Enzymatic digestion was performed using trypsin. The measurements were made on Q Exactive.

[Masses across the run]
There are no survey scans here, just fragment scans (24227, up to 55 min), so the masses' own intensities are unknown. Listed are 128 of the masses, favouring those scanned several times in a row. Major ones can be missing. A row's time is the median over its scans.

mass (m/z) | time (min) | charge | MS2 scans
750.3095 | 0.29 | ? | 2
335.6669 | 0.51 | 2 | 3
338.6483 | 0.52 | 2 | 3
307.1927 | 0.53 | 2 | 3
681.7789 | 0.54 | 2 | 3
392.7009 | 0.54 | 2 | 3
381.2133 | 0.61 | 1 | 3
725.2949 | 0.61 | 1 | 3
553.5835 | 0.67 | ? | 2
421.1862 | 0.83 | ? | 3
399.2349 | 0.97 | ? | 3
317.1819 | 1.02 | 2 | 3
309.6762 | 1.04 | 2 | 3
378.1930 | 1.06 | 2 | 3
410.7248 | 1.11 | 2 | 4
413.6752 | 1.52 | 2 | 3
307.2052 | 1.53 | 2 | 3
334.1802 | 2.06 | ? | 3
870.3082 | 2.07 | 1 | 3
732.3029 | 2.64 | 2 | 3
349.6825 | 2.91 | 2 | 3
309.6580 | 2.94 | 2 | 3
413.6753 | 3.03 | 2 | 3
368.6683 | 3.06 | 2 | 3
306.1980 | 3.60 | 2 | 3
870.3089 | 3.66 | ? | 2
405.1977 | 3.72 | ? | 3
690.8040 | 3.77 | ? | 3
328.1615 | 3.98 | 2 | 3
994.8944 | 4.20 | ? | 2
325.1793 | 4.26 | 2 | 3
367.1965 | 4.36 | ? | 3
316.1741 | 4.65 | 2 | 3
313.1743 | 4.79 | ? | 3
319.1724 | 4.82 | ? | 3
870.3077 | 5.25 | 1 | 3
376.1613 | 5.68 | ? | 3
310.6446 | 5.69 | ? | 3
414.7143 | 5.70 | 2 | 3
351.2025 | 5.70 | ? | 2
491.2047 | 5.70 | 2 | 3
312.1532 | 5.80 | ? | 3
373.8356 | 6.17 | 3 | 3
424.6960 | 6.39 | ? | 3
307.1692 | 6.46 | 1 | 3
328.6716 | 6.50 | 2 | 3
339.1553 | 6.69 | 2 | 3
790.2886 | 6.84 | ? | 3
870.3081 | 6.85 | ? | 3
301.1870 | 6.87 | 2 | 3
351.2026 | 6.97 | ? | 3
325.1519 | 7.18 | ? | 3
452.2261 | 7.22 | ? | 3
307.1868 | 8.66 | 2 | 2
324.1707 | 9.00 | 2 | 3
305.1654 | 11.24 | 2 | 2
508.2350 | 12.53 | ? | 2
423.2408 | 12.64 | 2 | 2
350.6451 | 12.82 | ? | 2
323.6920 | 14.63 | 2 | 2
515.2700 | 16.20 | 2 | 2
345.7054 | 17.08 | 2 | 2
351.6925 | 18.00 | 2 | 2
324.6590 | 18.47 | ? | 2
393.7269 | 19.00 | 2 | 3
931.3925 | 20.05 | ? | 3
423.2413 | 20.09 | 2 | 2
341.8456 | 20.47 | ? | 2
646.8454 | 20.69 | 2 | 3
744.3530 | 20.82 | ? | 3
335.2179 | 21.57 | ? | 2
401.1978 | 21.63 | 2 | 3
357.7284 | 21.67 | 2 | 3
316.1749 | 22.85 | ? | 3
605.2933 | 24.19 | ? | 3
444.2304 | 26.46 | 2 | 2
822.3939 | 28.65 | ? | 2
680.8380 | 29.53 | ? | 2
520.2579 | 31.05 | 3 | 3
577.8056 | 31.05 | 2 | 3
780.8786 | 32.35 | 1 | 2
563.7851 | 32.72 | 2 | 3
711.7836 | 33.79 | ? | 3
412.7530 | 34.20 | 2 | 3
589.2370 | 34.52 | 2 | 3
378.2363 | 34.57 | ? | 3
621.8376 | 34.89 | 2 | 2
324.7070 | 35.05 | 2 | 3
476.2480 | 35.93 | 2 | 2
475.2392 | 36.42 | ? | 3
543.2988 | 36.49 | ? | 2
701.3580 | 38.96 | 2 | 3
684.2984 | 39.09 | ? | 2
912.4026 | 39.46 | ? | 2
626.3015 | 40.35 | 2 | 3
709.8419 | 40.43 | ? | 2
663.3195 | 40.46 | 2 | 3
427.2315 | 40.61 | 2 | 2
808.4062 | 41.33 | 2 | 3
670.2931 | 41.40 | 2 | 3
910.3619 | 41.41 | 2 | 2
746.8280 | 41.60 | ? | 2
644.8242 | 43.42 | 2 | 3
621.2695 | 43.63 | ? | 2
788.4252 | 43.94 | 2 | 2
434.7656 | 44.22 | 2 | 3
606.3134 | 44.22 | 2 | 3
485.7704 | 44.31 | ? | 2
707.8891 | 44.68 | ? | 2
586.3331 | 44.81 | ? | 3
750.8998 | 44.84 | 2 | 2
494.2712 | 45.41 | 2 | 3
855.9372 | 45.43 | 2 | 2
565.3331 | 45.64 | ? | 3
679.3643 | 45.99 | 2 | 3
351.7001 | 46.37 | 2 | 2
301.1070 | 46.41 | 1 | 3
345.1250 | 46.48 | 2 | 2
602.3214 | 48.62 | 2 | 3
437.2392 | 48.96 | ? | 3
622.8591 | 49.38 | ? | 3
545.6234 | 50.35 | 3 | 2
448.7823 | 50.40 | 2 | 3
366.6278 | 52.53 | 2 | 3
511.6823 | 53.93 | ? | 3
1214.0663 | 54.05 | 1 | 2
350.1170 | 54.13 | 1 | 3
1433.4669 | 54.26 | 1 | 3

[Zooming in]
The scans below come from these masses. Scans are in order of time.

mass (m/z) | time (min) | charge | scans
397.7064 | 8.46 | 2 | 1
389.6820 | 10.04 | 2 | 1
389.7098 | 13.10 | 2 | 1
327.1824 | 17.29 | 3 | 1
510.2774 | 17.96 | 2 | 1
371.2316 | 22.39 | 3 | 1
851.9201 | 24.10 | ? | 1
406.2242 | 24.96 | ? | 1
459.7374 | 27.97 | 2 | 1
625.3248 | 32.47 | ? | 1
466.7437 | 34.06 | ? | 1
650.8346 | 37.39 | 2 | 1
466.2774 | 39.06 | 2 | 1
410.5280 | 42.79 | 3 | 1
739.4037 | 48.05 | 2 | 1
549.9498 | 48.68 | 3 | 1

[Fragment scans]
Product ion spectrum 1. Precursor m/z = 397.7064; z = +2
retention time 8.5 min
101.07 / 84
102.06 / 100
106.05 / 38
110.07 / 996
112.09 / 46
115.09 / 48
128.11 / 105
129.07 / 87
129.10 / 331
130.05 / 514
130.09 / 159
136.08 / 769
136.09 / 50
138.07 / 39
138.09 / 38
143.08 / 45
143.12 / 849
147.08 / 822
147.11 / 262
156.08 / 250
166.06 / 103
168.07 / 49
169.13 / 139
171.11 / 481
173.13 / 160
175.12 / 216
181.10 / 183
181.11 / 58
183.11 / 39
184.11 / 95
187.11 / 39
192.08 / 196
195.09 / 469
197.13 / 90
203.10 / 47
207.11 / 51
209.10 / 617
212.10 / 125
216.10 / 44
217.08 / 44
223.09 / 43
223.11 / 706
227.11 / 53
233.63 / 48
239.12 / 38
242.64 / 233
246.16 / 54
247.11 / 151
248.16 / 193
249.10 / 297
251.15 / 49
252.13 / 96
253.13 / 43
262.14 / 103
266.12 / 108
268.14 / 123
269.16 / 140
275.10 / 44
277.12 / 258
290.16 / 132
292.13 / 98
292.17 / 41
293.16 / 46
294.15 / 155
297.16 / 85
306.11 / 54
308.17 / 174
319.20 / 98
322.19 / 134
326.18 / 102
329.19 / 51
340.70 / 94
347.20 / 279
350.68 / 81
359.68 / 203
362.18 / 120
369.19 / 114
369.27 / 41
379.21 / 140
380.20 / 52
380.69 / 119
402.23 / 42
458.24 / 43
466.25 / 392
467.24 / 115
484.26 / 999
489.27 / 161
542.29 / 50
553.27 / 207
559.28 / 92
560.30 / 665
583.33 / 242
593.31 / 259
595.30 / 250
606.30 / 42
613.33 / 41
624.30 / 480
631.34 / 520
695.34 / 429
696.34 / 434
Ion assignments: [(147.11, "y1 +K"), (248.16, "y2 +T"), (319.20, "y3 +A"), (553.27, "y5 +SM(ox)"), (624.30, "y6 +A"), (695.34, "y7 +A"), (171.11, "b2 +VA"), (129.10, "y1-H2O"), (130.09, "y1-NH3"), (402.23, "y4-CH4SO"), (489.27, "y5-CH4SO"), (560.30, "y6-CH4SO"), (606.30, "y6-H2O"), (631.34, "y7-CH4SO"), (143.12, "a2")]
Candidate sequences:
  VAASM(ox)ATK, confident, 99%

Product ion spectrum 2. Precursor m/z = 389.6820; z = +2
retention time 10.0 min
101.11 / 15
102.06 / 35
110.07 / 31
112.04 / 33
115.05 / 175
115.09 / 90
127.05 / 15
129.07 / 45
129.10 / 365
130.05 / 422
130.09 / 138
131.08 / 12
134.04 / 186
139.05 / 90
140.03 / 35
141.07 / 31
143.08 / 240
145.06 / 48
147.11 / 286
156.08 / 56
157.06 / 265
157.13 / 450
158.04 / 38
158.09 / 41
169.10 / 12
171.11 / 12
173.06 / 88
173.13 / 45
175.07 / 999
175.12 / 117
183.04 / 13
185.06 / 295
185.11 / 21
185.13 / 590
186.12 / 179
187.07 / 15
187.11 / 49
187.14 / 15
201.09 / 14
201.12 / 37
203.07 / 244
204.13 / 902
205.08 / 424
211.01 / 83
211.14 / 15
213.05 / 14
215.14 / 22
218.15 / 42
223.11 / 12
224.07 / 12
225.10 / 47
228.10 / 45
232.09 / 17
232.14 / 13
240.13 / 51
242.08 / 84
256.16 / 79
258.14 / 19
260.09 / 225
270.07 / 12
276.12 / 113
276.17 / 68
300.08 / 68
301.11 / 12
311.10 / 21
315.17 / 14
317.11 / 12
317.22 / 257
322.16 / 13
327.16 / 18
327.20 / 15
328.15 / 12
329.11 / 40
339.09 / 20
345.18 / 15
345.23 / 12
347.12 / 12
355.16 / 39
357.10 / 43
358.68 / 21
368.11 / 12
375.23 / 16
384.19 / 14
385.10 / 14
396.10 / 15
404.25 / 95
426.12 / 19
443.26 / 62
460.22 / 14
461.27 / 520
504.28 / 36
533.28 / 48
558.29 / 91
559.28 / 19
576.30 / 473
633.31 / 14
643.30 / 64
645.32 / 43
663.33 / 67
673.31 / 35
Ion assignments: [(147.11, "y1 +K"), (204.13, "y2 +G"), (317.22, "y3 +I"), (404.25, "y4 +S"), (461.27, "y5 +G"), (576.30, "y6 +D"), (663.33, "y7 +S"), (203.07, "b2 +DS"), (129.10, "y1-H2O"), (130.09, "y1-NH3"), (186.12, "y2-H2O"), (187.11, "y2-NH3"), (443.26, "y5-H2O"), (558.29, "y6-H2O"), (645.32, "y7-H2O"), (185.06, "b2-H2O"), (300.08, "b3-H2O"), (357.10, "b4-H2O"), (175.07, "a2"), (127.05, "internal GS-H2O"), (145.06, "internal GS"), (171.11, "internal IG"), (173.06, "internal DG"), (173.13, "internal SI-CO"), (201.12, "internal SI"), (240.13, "internal GSI-H2O"), (242.08, "internal SDG-H2O"), (258.14, "internal GSI"), (260.09, "internal SDG"), (315.17, "internal GSIG"), (347.12, "internal SDGS"), (101.11, "imm K")]
Candidate sequences:
  DSDGSIGK, confident, 99%

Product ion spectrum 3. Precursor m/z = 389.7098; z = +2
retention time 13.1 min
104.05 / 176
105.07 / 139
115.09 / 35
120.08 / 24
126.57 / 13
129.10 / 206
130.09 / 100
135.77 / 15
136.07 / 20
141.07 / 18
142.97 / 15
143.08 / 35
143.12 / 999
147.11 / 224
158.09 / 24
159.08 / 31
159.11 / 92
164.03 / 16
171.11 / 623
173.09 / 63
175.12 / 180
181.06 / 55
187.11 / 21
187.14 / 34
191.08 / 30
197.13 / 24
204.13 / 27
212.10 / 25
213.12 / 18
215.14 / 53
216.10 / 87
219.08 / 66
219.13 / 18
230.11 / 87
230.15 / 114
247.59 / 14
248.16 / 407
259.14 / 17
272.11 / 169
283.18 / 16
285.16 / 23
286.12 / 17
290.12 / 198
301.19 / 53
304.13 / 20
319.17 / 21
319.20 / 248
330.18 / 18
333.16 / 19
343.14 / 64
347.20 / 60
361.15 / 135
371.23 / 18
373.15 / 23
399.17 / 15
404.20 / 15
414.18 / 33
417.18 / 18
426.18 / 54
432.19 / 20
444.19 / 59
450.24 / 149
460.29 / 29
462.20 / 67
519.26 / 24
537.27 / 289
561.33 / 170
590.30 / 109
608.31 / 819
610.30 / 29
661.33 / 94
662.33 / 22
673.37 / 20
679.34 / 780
Relative to scan 1, the neutral mass is about 15.99 Da lighter. The peaks in common include that scan's b2, y1, y2 and y3. Moved by the same mass: that scan's y5 to 537.27, y6 to 608.31, y7 to 679.34.
Ion assignments: [(147.11, "y1 +K"), (248.16, "y2 +T"), (319.20, "y3 +A"), (450.24, "y4 +M"), (537.27, "y5 +S"), (608.31, "y6 +A"), (679.34, "y7 +A"), (171.11, "b2 +VA"), (129.10, "y1-H2O"), (130.09, "y1-NH3"), (230.15, "y2-H2O"), (301.19, "y3-H2O"), (519.26, "y5-H2O"), (590.30, "y6-H2O"), (661.33, "y7-H2O"), (143.12, "a2"), (115.09, "internal AA-CO"), (141.07, "internal AS-H2O"), (143.08, "internal AA"), (159.08, "internal AS"), (173.09, "internal AT"), (191.08, "internal SM-CO"), (212.10, "internal AAS-H2O"), (219.08, "internal SM"), (230.11, "internal AAS"), (272.11, "internal ASM-H2O"), (286.12, "internal MAT-H2O"), (290.12, "internal ASM"), (304.13, "internal MAT"), (361.15, "internal AASM"), (104.05, "imm M")]
Candidate sequences:
  VAASMATK, confident, 99%

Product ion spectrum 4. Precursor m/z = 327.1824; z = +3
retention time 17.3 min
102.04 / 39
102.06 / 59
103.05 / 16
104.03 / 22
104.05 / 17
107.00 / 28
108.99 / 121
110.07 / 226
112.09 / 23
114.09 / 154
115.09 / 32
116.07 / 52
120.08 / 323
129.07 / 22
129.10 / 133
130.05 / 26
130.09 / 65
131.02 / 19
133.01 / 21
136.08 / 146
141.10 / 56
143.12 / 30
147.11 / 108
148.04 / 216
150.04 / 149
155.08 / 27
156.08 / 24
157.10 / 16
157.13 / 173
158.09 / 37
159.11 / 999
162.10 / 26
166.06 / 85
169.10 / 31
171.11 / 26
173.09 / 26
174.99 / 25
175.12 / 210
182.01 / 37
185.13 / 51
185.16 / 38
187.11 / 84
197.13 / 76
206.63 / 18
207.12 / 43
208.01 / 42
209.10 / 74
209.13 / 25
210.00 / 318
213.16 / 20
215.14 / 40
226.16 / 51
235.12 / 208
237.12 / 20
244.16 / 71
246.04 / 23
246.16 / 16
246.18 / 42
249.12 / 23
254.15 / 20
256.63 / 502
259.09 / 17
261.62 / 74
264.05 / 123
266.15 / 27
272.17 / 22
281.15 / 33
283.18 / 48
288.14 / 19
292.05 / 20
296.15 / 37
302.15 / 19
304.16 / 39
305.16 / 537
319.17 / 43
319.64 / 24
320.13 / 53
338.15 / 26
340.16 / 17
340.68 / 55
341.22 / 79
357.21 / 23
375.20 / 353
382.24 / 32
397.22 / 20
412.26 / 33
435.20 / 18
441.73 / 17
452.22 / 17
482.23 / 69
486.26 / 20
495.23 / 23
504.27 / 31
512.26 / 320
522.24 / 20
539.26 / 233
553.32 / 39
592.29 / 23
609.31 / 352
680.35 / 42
Ion assignments: [(175.12, "y1 +R"), (304.16, "y2 +E"), (375.20, "y3 +A"), (512.26, "y4 +H"), (256.63, "y4++"), (609.31, "y5 +P"), (305.16, "y5++"), (680.35, "y6 +A"), (340.68, "y6++"), (397.22, "y7++ +L"), (187.11, "b2 +SV"), (158.09, "y1-NH3"), (495.23, "y4-NH3"), (592.29, "y5-NH3"), (296.15, "y5-H2O++"), (169.10, "b2-H2O"), (159.11, "a2"), (157.13, "internal LA-CO"), (185.13, "internal LA"), (185.16, "internal VL-CO"), (207.12, "internal PH-CO"), (209.10, "internal HA"), (213.16, "internal VL"), (235.12, "internal PH"), (320.13, "internal HAE-H2O"), (338.15, "internal HAE"), (435.20, "internal PHAE"), (102.06, "imm E"), (110.07, "imm H"), (112.09, "imm R-NH3")]
Candidate sequences:
  SVLAPHAER, confident, 99%

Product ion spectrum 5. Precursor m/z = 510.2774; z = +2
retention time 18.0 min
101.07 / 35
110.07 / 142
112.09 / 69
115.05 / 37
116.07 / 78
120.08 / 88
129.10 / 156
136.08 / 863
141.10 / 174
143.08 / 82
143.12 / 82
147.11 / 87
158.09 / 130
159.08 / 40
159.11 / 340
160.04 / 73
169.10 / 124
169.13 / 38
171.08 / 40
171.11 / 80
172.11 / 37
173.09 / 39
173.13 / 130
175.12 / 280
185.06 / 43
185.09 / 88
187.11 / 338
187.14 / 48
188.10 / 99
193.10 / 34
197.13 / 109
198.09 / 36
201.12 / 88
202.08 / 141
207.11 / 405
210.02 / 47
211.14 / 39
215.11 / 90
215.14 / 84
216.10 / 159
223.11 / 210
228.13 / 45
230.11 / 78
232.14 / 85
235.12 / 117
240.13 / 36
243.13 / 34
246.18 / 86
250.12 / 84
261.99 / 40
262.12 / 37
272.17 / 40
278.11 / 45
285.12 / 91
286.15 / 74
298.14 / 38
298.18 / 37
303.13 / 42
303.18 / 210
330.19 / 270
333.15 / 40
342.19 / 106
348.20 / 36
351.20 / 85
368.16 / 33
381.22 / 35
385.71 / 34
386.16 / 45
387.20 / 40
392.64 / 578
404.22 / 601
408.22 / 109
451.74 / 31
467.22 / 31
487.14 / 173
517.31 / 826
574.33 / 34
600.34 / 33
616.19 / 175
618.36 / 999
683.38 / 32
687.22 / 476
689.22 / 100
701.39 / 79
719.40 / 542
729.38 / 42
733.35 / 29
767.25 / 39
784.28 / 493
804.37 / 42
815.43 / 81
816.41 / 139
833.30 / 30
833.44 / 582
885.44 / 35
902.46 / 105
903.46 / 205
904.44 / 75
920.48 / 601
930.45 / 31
Ion assignments: [(175.12, "y1 +R"), (232.14, "y2 +G"), (303.18, "y3 +A"), (404.22, "y4 +T"), (517.31, "y5 +L"), (618.36, "y6 +T"), (719.40, "y7 +T"), (833.44, "y8 +N"), (920.48, "y9 +S"), (187.11, "b2 +VS"), (158.09, "y1-NH3"), (215.11, "y2-NH3"), (286.15, "y3-NH3"), (387.20, "y4-NH3"), (600.34, "y6-H2O"), (701.39, "y7-H2O"), (351.20, "y7-H2O++"), (815.43, "y8-H2O"), (816.41, "y8-NH3"), (408.22, "y8-H2O++"), (902.46, "y9-H2O"), (903.46, "y9-NH3"), (451.74, "y9-H2O++"), (169.10, "b2-H2O"), (159.11, "a2"), (173.09, "internal TA"), (187.14, "internal TL-CO"), (188.10, "internal NT-CO"), (197.13, "internal TL-H2O"), (198.09, "internal NT-H2O"), (202.08, "internal SN"), (215.14, "internal TL"), (216.10, "internal NT"), (230.11, "internal TAG"), (285.12, "internal SNT-H2O"), (303.13, "internal SNT"), (112.09, "imm R-NH3")]
Candidate sequences:
  VSNTTLTAGR, confident, 99%

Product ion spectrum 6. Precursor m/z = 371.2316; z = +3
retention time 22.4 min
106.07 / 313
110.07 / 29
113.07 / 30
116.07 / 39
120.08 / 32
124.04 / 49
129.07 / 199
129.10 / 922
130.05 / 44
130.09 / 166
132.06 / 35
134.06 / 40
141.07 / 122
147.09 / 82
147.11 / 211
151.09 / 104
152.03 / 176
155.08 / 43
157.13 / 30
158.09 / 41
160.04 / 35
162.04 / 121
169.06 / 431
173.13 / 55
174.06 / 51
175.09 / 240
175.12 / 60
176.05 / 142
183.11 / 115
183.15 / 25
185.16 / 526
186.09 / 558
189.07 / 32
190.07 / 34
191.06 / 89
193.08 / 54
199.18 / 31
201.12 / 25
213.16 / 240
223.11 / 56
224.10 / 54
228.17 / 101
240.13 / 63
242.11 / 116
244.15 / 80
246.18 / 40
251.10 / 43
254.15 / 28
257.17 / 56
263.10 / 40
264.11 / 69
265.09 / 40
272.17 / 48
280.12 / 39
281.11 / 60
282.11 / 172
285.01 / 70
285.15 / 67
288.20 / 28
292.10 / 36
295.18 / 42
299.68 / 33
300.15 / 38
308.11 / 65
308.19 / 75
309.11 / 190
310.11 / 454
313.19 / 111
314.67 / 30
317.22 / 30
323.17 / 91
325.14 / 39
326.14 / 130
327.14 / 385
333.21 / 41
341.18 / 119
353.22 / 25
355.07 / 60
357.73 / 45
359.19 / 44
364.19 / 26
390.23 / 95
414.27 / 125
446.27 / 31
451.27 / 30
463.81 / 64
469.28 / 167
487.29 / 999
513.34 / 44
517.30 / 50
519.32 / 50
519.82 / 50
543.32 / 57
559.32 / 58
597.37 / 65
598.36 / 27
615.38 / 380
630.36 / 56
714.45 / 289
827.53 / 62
Ion assignments: [(147.11, "y1 +K"), (246.18, "y2 +V"), (333.21, "y3 +S"), (390.23, "y4 +G"), (487.29, "y5 +P"), (244.15, "y5++"), (615.38, "y6 +K"), (308.19, "y6++"), (714.45, "y7 +V"), (357.73, "y7++"), (827.53, "y8 +L"), (414.27, "y8++"), (463.81, "y9++ +V"), (186.09, "b2 +GQ"), (285.15, "b3 +V"), (129.10, "y1-H2O"), (130.09, "y1-NH3"), (228.17, "y2-H2O"), (469.28, "y5-H2O"), (597.37, "y6-H2O"), (299.68, "y6-NH3++"), (519.32, "y10-NH3++"), (169.06, "b2-NH3"), (353.22, "b7-NH3++"), (158.09, "a2"), (224.10, "internal PGS-H2O"), (242.11, "internal PGS"), (341.18, "internal PGSV"), (519.82, "y10-NH3++ M+1")]
Candidate sequences:
  GQVLVKPGSVK, confident, 99%

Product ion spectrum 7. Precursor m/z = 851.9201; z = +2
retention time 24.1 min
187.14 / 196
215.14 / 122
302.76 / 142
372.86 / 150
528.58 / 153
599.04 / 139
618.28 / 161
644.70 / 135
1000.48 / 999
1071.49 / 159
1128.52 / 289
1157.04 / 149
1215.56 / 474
Ion assignments: [(618.28, "y5"), (1000.48, "y9"), (1071.49, "y10 +A"), (1128.52, "y11 +G"), (1215.56, "y12 +S"), (215.14, "b2 +TL"), (187.14, "a2")]
Candidate sequences:
  TLTTASGAPVADNQNSR, probable, 90%

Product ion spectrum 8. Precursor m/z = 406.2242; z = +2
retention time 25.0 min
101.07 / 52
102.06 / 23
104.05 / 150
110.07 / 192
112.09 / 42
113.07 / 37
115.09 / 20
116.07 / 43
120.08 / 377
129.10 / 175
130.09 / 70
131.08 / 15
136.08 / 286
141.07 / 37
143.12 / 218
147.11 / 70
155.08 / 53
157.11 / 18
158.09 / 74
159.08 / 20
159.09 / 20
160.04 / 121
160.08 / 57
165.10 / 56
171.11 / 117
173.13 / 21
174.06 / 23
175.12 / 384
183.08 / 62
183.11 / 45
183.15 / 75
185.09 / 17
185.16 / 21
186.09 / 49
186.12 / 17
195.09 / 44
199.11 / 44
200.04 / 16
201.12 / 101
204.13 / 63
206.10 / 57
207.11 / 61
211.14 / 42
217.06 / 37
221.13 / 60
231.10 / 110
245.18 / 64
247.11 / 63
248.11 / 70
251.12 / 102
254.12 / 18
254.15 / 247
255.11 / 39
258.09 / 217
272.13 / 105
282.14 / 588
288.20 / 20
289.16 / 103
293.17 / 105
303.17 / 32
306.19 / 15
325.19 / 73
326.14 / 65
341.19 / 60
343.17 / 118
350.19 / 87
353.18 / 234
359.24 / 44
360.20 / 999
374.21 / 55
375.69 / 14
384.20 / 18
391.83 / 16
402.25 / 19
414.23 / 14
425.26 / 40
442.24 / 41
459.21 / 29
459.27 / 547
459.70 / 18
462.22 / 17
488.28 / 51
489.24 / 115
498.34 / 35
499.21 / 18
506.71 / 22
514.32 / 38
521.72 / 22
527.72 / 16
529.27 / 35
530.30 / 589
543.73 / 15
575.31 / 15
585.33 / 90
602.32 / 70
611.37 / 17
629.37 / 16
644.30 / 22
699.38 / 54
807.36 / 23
Ion assignments: [(175.12, "y1 +R"), (289.16, "y2 +N"), (360.20, "y3 +A"), (459.27, "y4 +V"), (530.30, "y5 +A"), (629.37, "y6 +V"), (183.08, "b2 +(pyro)-QA"), (282.14, "b3 +V"), (353.18, "b4 +A"), (157.11, "y1-H2O"), (158.09, "y1-NH3"), (272.13, "y2-NH3"), (343.17, "y3-NH3"), (442.24, "y4-NH3"), (155.08, "a2"), (254.15, "a3"), (143.12, "internal AV-CO"), (171.11, "internal AV"), (186.09, "internal AN"), (101.07, "imm Q"), (112.09, "imm R-NH3")]
Candidate sequences:
  (pyro)-QAVAVANR, confident, 99%

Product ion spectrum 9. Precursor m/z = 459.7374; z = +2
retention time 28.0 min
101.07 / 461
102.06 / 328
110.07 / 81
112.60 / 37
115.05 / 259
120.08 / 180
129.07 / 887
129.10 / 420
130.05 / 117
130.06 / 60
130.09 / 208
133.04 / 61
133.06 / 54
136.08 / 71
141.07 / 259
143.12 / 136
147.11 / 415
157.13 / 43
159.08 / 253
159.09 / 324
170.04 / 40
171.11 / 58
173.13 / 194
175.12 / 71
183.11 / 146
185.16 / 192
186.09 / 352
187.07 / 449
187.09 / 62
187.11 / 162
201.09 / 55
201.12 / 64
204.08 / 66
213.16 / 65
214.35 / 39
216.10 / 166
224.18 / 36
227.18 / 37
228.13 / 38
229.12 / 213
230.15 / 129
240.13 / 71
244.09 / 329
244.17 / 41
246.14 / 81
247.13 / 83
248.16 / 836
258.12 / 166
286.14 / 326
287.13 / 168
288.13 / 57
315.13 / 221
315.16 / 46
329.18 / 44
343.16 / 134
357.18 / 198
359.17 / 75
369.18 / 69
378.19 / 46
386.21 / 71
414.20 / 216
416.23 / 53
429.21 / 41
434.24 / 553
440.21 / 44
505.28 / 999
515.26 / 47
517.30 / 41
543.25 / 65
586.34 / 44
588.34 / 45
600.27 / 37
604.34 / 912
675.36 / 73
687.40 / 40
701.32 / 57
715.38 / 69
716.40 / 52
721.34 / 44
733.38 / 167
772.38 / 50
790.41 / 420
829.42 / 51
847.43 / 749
Ion assignments: [(147.11, "y1 +K"), (248.16, "y2 +T"), (434.24, "y3 +W"), (505.28, "y4 +A"), (604.34, "y5 +V"), (733.38, "y6 +E"), (790.41, "y7 +G"), (847.43, "y8 +G"), (129.07, "b2 +AG"), (186.09, "b3 +G"), (315.13, "b4 +E"), (414.20, "b5 +V"), (129.10, "y1-H2O"), (130.09, "y1-NH3"), (230.15, "y2-H2O"), (416.23, "y3-H2O"), (586.34, "y5-H2O"), (715.38, "y6-H2O"), (829.42, "y8-H2O"), (101.07, "a2"), (287.13, "a4"), (115.05, "internal GG"), (143.12, "internal VA-CO"), (159.08, "internal GE-CO"), (171.11, "internal VA"), (187.07, "internal GE"), (201.12, "internal EV-CO"), (229.12, "internal EV"), (244.09, "internal GGE"), (258.12, "internal AW"), (286.14, "internal GEV"), (288.13, "internal WT"), (343.16, "internal GGEV"), (357.18, "internal GEVA"), (359.17, "internal AWT"), (102.06, "imm E"), (159.09, "imm W")]
Candidate sequences:
  AGGEVAWTK, confident, 99%

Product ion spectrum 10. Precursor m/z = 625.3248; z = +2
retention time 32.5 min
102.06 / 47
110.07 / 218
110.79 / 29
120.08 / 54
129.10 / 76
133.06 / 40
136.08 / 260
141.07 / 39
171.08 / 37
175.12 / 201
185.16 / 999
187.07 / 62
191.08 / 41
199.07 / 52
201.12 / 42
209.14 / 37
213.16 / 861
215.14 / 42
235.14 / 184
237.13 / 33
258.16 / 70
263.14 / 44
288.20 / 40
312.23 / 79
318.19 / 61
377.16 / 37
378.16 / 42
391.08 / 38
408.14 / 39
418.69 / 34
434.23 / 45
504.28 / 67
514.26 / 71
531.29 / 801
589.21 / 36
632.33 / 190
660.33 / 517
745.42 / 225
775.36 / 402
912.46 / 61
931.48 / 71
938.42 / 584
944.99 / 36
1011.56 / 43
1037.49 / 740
Ion assignments: [(175.12, "y1 +R"), (434.23, "y4 +GTT"), (531.29, "y5 +P"), (660.33, "y6 +E"), (775.36, "y7 +D"), (938.42, "y8 +Y"), (1037.49, "y9 +V"), (213.16, "b2 +VI"), (312.23, "b3 +V"), (258.16, "y2-H2O"), (514.26, "y5-NH3"), (185.16, "a2"), (235.14, "internal VY-CO"), (263.14, "internal VY"), (378.16, "internal VYD"), (408.14, "internal YDE"), (102.06, "imm E"), (136.08, "imm Y")]
Candidate sequences:
  VIVYDEPGTTR, confident, 99%

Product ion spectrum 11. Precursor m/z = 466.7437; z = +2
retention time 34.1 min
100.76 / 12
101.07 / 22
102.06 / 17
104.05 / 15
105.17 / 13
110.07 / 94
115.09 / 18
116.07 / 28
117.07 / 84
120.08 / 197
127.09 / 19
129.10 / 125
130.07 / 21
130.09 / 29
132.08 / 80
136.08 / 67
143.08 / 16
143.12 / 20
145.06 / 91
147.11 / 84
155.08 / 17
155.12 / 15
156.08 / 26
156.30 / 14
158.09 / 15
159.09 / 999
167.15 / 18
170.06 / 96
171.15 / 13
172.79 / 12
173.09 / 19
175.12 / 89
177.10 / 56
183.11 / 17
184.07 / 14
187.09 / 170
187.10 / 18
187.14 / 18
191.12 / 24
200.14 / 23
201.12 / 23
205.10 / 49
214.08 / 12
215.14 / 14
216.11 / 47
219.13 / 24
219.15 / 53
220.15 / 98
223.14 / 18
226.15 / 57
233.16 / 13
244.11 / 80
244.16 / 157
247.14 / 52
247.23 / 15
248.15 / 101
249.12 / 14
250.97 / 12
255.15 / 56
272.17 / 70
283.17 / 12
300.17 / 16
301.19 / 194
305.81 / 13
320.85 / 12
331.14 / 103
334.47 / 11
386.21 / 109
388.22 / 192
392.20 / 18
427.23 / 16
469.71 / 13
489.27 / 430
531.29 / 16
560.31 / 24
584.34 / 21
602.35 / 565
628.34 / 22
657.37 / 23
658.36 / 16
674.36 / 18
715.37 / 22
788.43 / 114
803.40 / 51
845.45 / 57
Ion assignments: [(147.11, "y1 +K"), (244.16, "y2 +P"), (301.19, "y3 +G"), (388.22, "y4 +S"), (489.27, "y5 +T"), (602.35, "y6 +I"), (788.43, "y7 +W"), (845.45, "y8 +G"), (145.06, "b2 +SG"), (331.14, "b3 +W"), (129.10, "y1-H2O"), (130.09, "y1-NH3"), (226.15, "y2-H2O"), (584.34, "y6-H2O"), (386.21, "y7-NH3++"), (117.07, "a2"), (127.09, "internal GP-CO"), (155.08, "internal GP"), (187.14, "internal IT-CO"), (215.14, "internal IT"), (216.11, "internal GW-CO"), (244.11, "internal GW"), (272.17, "internal WI-CO"), (300.17, "internal WI"), (159.09, "imm W")]
Candidate sequences:
  SGWITSGPK, confident, 99%

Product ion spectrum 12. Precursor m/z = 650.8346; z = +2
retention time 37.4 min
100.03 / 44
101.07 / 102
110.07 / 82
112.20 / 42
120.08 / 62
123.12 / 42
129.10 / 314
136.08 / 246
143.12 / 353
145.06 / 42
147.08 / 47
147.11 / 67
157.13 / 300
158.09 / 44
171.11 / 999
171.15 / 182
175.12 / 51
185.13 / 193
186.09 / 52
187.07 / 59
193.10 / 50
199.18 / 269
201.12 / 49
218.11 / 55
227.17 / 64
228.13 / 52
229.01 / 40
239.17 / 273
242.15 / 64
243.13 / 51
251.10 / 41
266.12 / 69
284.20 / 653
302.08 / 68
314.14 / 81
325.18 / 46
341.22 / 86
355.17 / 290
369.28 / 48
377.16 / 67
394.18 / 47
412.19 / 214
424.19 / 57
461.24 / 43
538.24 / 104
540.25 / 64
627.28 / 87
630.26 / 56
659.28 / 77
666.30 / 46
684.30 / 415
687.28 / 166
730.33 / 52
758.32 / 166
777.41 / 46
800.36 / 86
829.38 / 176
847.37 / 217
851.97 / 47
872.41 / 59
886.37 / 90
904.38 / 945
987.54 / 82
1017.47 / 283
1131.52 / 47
Ion assignments: [(147.08, "y1 +Q"), (218.11, "y2 +A"), (355.17, "y3 +H"), (412.19, "y4 +G"), (540.25, "y5 +Q"), (627.28, "y6 +S"), (314.14, "y6++"), (684.30, "y7 +G"), (847.37, "y8 +Y"), (424.19, "y8++"), (904.38, "y9 +G"), (1017.47, "y10 +I"), (171.11, "b2 +VA"), (284.20, "b3 +I"), (394.18, "y4-H2O"), (666.30, "y7-H2O"), (886.37, "y9-H2O"), (143.12, "a2"), (145.06, "internal GS"), (157.13, "internal AI-CO"), (158.09, "internal QG-CO"), (185.13, "internal AI"), (186.09, "internal QG"), (199.18, "internal II-CO"), (227.17, "internal II"), (266.12, "internal GHA"), (101.07, "imm Q"), (110.07, "imm H"), (136.08, "imm Y")]
Candidate sequences:
  VAIIGYGSQGHAQ, confident, 99%

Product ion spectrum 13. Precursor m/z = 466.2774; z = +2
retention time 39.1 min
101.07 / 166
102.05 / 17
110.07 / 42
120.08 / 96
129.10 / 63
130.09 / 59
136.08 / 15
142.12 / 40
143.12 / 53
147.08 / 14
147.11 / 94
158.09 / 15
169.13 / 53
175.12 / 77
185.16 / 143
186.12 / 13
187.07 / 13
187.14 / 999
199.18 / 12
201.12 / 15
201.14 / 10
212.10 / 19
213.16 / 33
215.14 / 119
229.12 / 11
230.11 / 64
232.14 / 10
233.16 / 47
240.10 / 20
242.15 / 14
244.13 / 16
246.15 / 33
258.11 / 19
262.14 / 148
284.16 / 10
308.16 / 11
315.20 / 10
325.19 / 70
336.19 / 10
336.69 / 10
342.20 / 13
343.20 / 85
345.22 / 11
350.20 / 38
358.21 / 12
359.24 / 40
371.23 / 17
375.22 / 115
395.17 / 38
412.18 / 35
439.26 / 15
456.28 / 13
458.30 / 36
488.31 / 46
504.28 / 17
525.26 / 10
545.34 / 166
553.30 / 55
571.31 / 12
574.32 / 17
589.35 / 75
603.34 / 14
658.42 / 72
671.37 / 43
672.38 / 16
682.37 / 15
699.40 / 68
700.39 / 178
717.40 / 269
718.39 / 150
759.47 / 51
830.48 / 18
Ion assignments: [(147.11, "y1 +K"), (262.14, "y2 +D"), (375.22, "y3 +I"), (488.31, "y4 +L"), (589.35, "y5 +T"), (215.14, "b2 +TI"), (343.20, "b3 +Q"), (129.10, "y1-H2O"), (130.09, "y1-NH3"), (244.13, "y2-H2O"), (699.40, "y6-H2O"), (700.39, "y6-NH3"), (350.20, "y6-H2O++"), (325.19, "b3-H2O"), (187.14, "a2"), (315.20, "a3"), (201.12, "internal ID-CO"), (212.10, "internal QT-H2O"), (229.12, "internal ID"), (230.11, "internal QT"), (242.15, "internal IQ"), (342.20, "internal LID"), (456.28, "internal IQTL"), (101.07, "imm Q")]
Candidate sequences:
  TIQTLIDK, confident, 99%

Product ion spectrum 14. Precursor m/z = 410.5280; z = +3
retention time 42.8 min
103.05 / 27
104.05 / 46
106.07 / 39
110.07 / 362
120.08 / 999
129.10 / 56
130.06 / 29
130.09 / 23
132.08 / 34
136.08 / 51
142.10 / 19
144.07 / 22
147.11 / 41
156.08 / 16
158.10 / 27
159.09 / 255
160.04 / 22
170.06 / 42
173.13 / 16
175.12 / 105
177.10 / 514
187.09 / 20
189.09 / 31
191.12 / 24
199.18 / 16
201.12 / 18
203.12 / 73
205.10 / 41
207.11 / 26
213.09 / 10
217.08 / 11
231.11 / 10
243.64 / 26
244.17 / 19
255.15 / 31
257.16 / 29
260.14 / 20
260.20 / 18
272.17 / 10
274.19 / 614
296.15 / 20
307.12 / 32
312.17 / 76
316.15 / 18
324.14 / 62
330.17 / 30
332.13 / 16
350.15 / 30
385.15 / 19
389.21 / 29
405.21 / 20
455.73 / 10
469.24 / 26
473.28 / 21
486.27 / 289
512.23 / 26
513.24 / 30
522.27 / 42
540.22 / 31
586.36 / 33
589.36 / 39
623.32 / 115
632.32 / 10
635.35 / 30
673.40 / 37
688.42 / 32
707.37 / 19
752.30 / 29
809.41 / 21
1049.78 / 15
Ion assignments: [(175.12, "y1 +R"), (274.19, "y2 +V"), (389.21, "y3 +D"), (486.27, "y4 +P"), (243.64, "y4++"), (623.32, "y5 +H"), (312.17, "y5++"), (809.41, "y6 +W"), (405.21, "y6++"), (455.73, "y7++ +T"), (513.24, "y8++ +D"), (205.10, "b2 +GF"), (257.16, "y2-NH3"), (469.24, "y4-NH3"), (187.09, "b2-H2O"), (177.10, "a2"), (189.09, "internal DT-CO"), (213.09, "internal PD"), (217.08, "internal DT"), (296.15, "internal WH-CO"), (324.14, "internal WH"), (350.15, "internal HPD"), (540.22, "internal DTWH"), (110.07, "imm H"), (120.08, "imm F"), (159.09, "imm W")]
Candidate sequences:
  GFDTWHPDVR, confident, 99%

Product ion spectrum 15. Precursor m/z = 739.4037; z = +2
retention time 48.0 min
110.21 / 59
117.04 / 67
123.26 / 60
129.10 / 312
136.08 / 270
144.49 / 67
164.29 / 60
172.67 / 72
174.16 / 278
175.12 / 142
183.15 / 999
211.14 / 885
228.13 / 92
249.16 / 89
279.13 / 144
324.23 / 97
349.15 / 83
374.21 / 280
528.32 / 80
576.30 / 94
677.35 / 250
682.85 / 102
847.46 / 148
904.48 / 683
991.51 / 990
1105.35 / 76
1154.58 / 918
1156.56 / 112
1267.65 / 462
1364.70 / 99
Ion assignments: [(175.12, "y1 +R"), (576.30, "y5"), (677.35, "y6 +T"), (847.46, "y8 +GL"), (904.48, "y9 +G"), (991.51, "y10 +S"), (1154.58, "y11 +Y"), (1267.65, "y12 +L"), (1364.70, "y13 +P"), (682.85, "y13++"), (211.14, "b2 +IP"), (324.23, "b3 +L"), (183.15, "a2"), (228.13, "internal QV"), (374.21, "internal PLY"), (136.08, "imm Y")]
Candidate sequences:
  IPLYSGGLTSSQVR, possible, 50%
  IPIYSGGLTSSQVR, possible, 50%

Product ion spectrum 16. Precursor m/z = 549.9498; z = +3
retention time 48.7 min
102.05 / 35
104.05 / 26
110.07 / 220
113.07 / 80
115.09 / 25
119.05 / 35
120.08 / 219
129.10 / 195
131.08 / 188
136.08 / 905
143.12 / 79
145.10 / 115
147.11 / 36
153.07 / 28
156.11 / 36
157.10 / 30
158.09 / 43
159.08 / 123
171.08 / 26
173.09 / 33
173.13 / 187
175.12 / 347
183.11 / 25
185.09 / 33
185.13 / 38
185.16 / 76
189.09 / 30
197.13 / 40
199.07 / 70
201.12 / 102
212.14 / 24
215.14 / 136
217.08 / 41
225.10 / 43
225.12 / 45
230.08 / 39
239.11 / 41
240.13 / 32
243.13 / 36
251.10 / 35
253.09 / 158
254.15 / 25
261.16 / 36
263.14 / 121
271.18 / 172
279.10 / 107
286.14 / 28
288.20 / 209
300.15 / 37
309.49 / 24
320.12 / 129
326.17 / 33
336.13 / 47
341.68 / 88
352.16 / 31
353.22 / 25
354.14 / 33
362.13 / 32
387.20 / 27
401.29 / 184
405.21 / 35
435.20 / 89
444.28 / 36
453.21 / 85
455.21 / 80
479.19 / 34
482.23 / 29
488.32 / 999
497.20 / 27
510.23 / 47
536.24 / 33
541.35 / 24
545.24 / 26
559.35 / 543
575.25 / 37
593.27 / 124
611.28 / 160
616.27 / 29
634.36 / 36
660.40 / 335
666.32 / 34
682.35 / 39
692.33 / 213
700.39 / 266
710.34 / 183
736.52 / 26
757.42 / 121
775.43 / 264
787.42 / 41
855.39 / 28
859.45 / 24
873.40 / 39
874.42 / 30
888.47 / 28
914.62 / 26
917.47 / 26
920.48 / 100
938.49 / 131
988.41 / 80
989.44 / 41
Ion assignments: [(175.12, "y1 +R"), (288.20, "y2 +L"), (401.29, "y3 +I"), (488.32, "y4 +S"), (559.35, "y5 +A"), (660.40, "y6 +T"), (775.43, "y7 +D"), (938.49, "y8 +Y"), (159.08, "b2 +GT"), (510.23, "b5 +VDH"), (611.28, "b6 +T"), (710.34, "b7 +V"), (873.40, "b8 +Y"), (545.24, "b10++ +DT"), (158.09, "y1-NH3"), (271.18, "y2-NH3"), (541.35, "y5-H2O"), (757.42, "y7-H2O"), (920.48, "y8-H2O"), (240.13, "b3-H2O"), (593.27, "b6-H2O"), (692.33, "b7-H2O"), (855.39, "b8-H2O"), (536.24, "b10-H2O++"), (131.08, "a2"), (482.23, "a5"), (682.35, "a7"), (145.10, "internal TA-CO"), (173.09, "internal TA"), (173.13, "internal TV-CO"), (183.11, "internal TV-H2O"), (189.09, "internal DT-CO"), (199.07, "internal DT-H2O"), (201.12, "internal TV"), (217.08, "internal DT"), (225.10, "internal DH-CO"), (239.11, "internal HT"), (251.10, "internal YD-CO"), (253.09, "internal DH"), (263.14, "internal VY"), (279.10, "internal YD"), (336.13, "internal DHT-H2O"), (352.16, "internal VDH"), (354.14, "internal DHT"), (453.21, "internal TVDH"), (110.07, "imm H"), (136.08, "imm Y")]
Candidate sequences:
  GTVDHTVYDTASILR, confident, 99%

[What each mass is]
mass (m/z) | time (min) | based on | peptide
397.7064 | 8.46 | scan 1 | VAASM(ox)ATK
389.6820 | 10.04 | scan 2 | DSDGSIGK
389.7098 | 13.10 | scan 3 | VAASMATK
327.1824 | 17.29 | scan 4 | SVLAPHAER
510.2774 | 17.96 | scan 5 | VSNTTLTAGR
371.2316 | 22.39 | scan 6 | GQVLVKPGSVK
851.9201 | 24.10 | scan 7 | TLTTASGAPVADNQNSR
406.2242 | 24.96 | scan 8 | (pyro)-QAVAVANR
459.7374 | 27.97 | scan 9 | AGGEVAWTK
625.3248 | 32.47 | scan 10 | VIVYDEPGTTR
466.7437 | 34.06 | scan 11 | SGWITSGPK
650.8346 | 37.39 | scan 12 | VAIIGYGSQGHAQ
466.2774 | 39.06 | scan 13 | TIQTLIDK
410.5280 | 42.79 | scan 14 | GFDTWHPDVR
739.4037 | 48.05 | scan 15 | IPLYSGGLTSSQVR (I or L uncertain)
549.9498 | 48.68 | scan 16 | GTVDHTVYDTASILR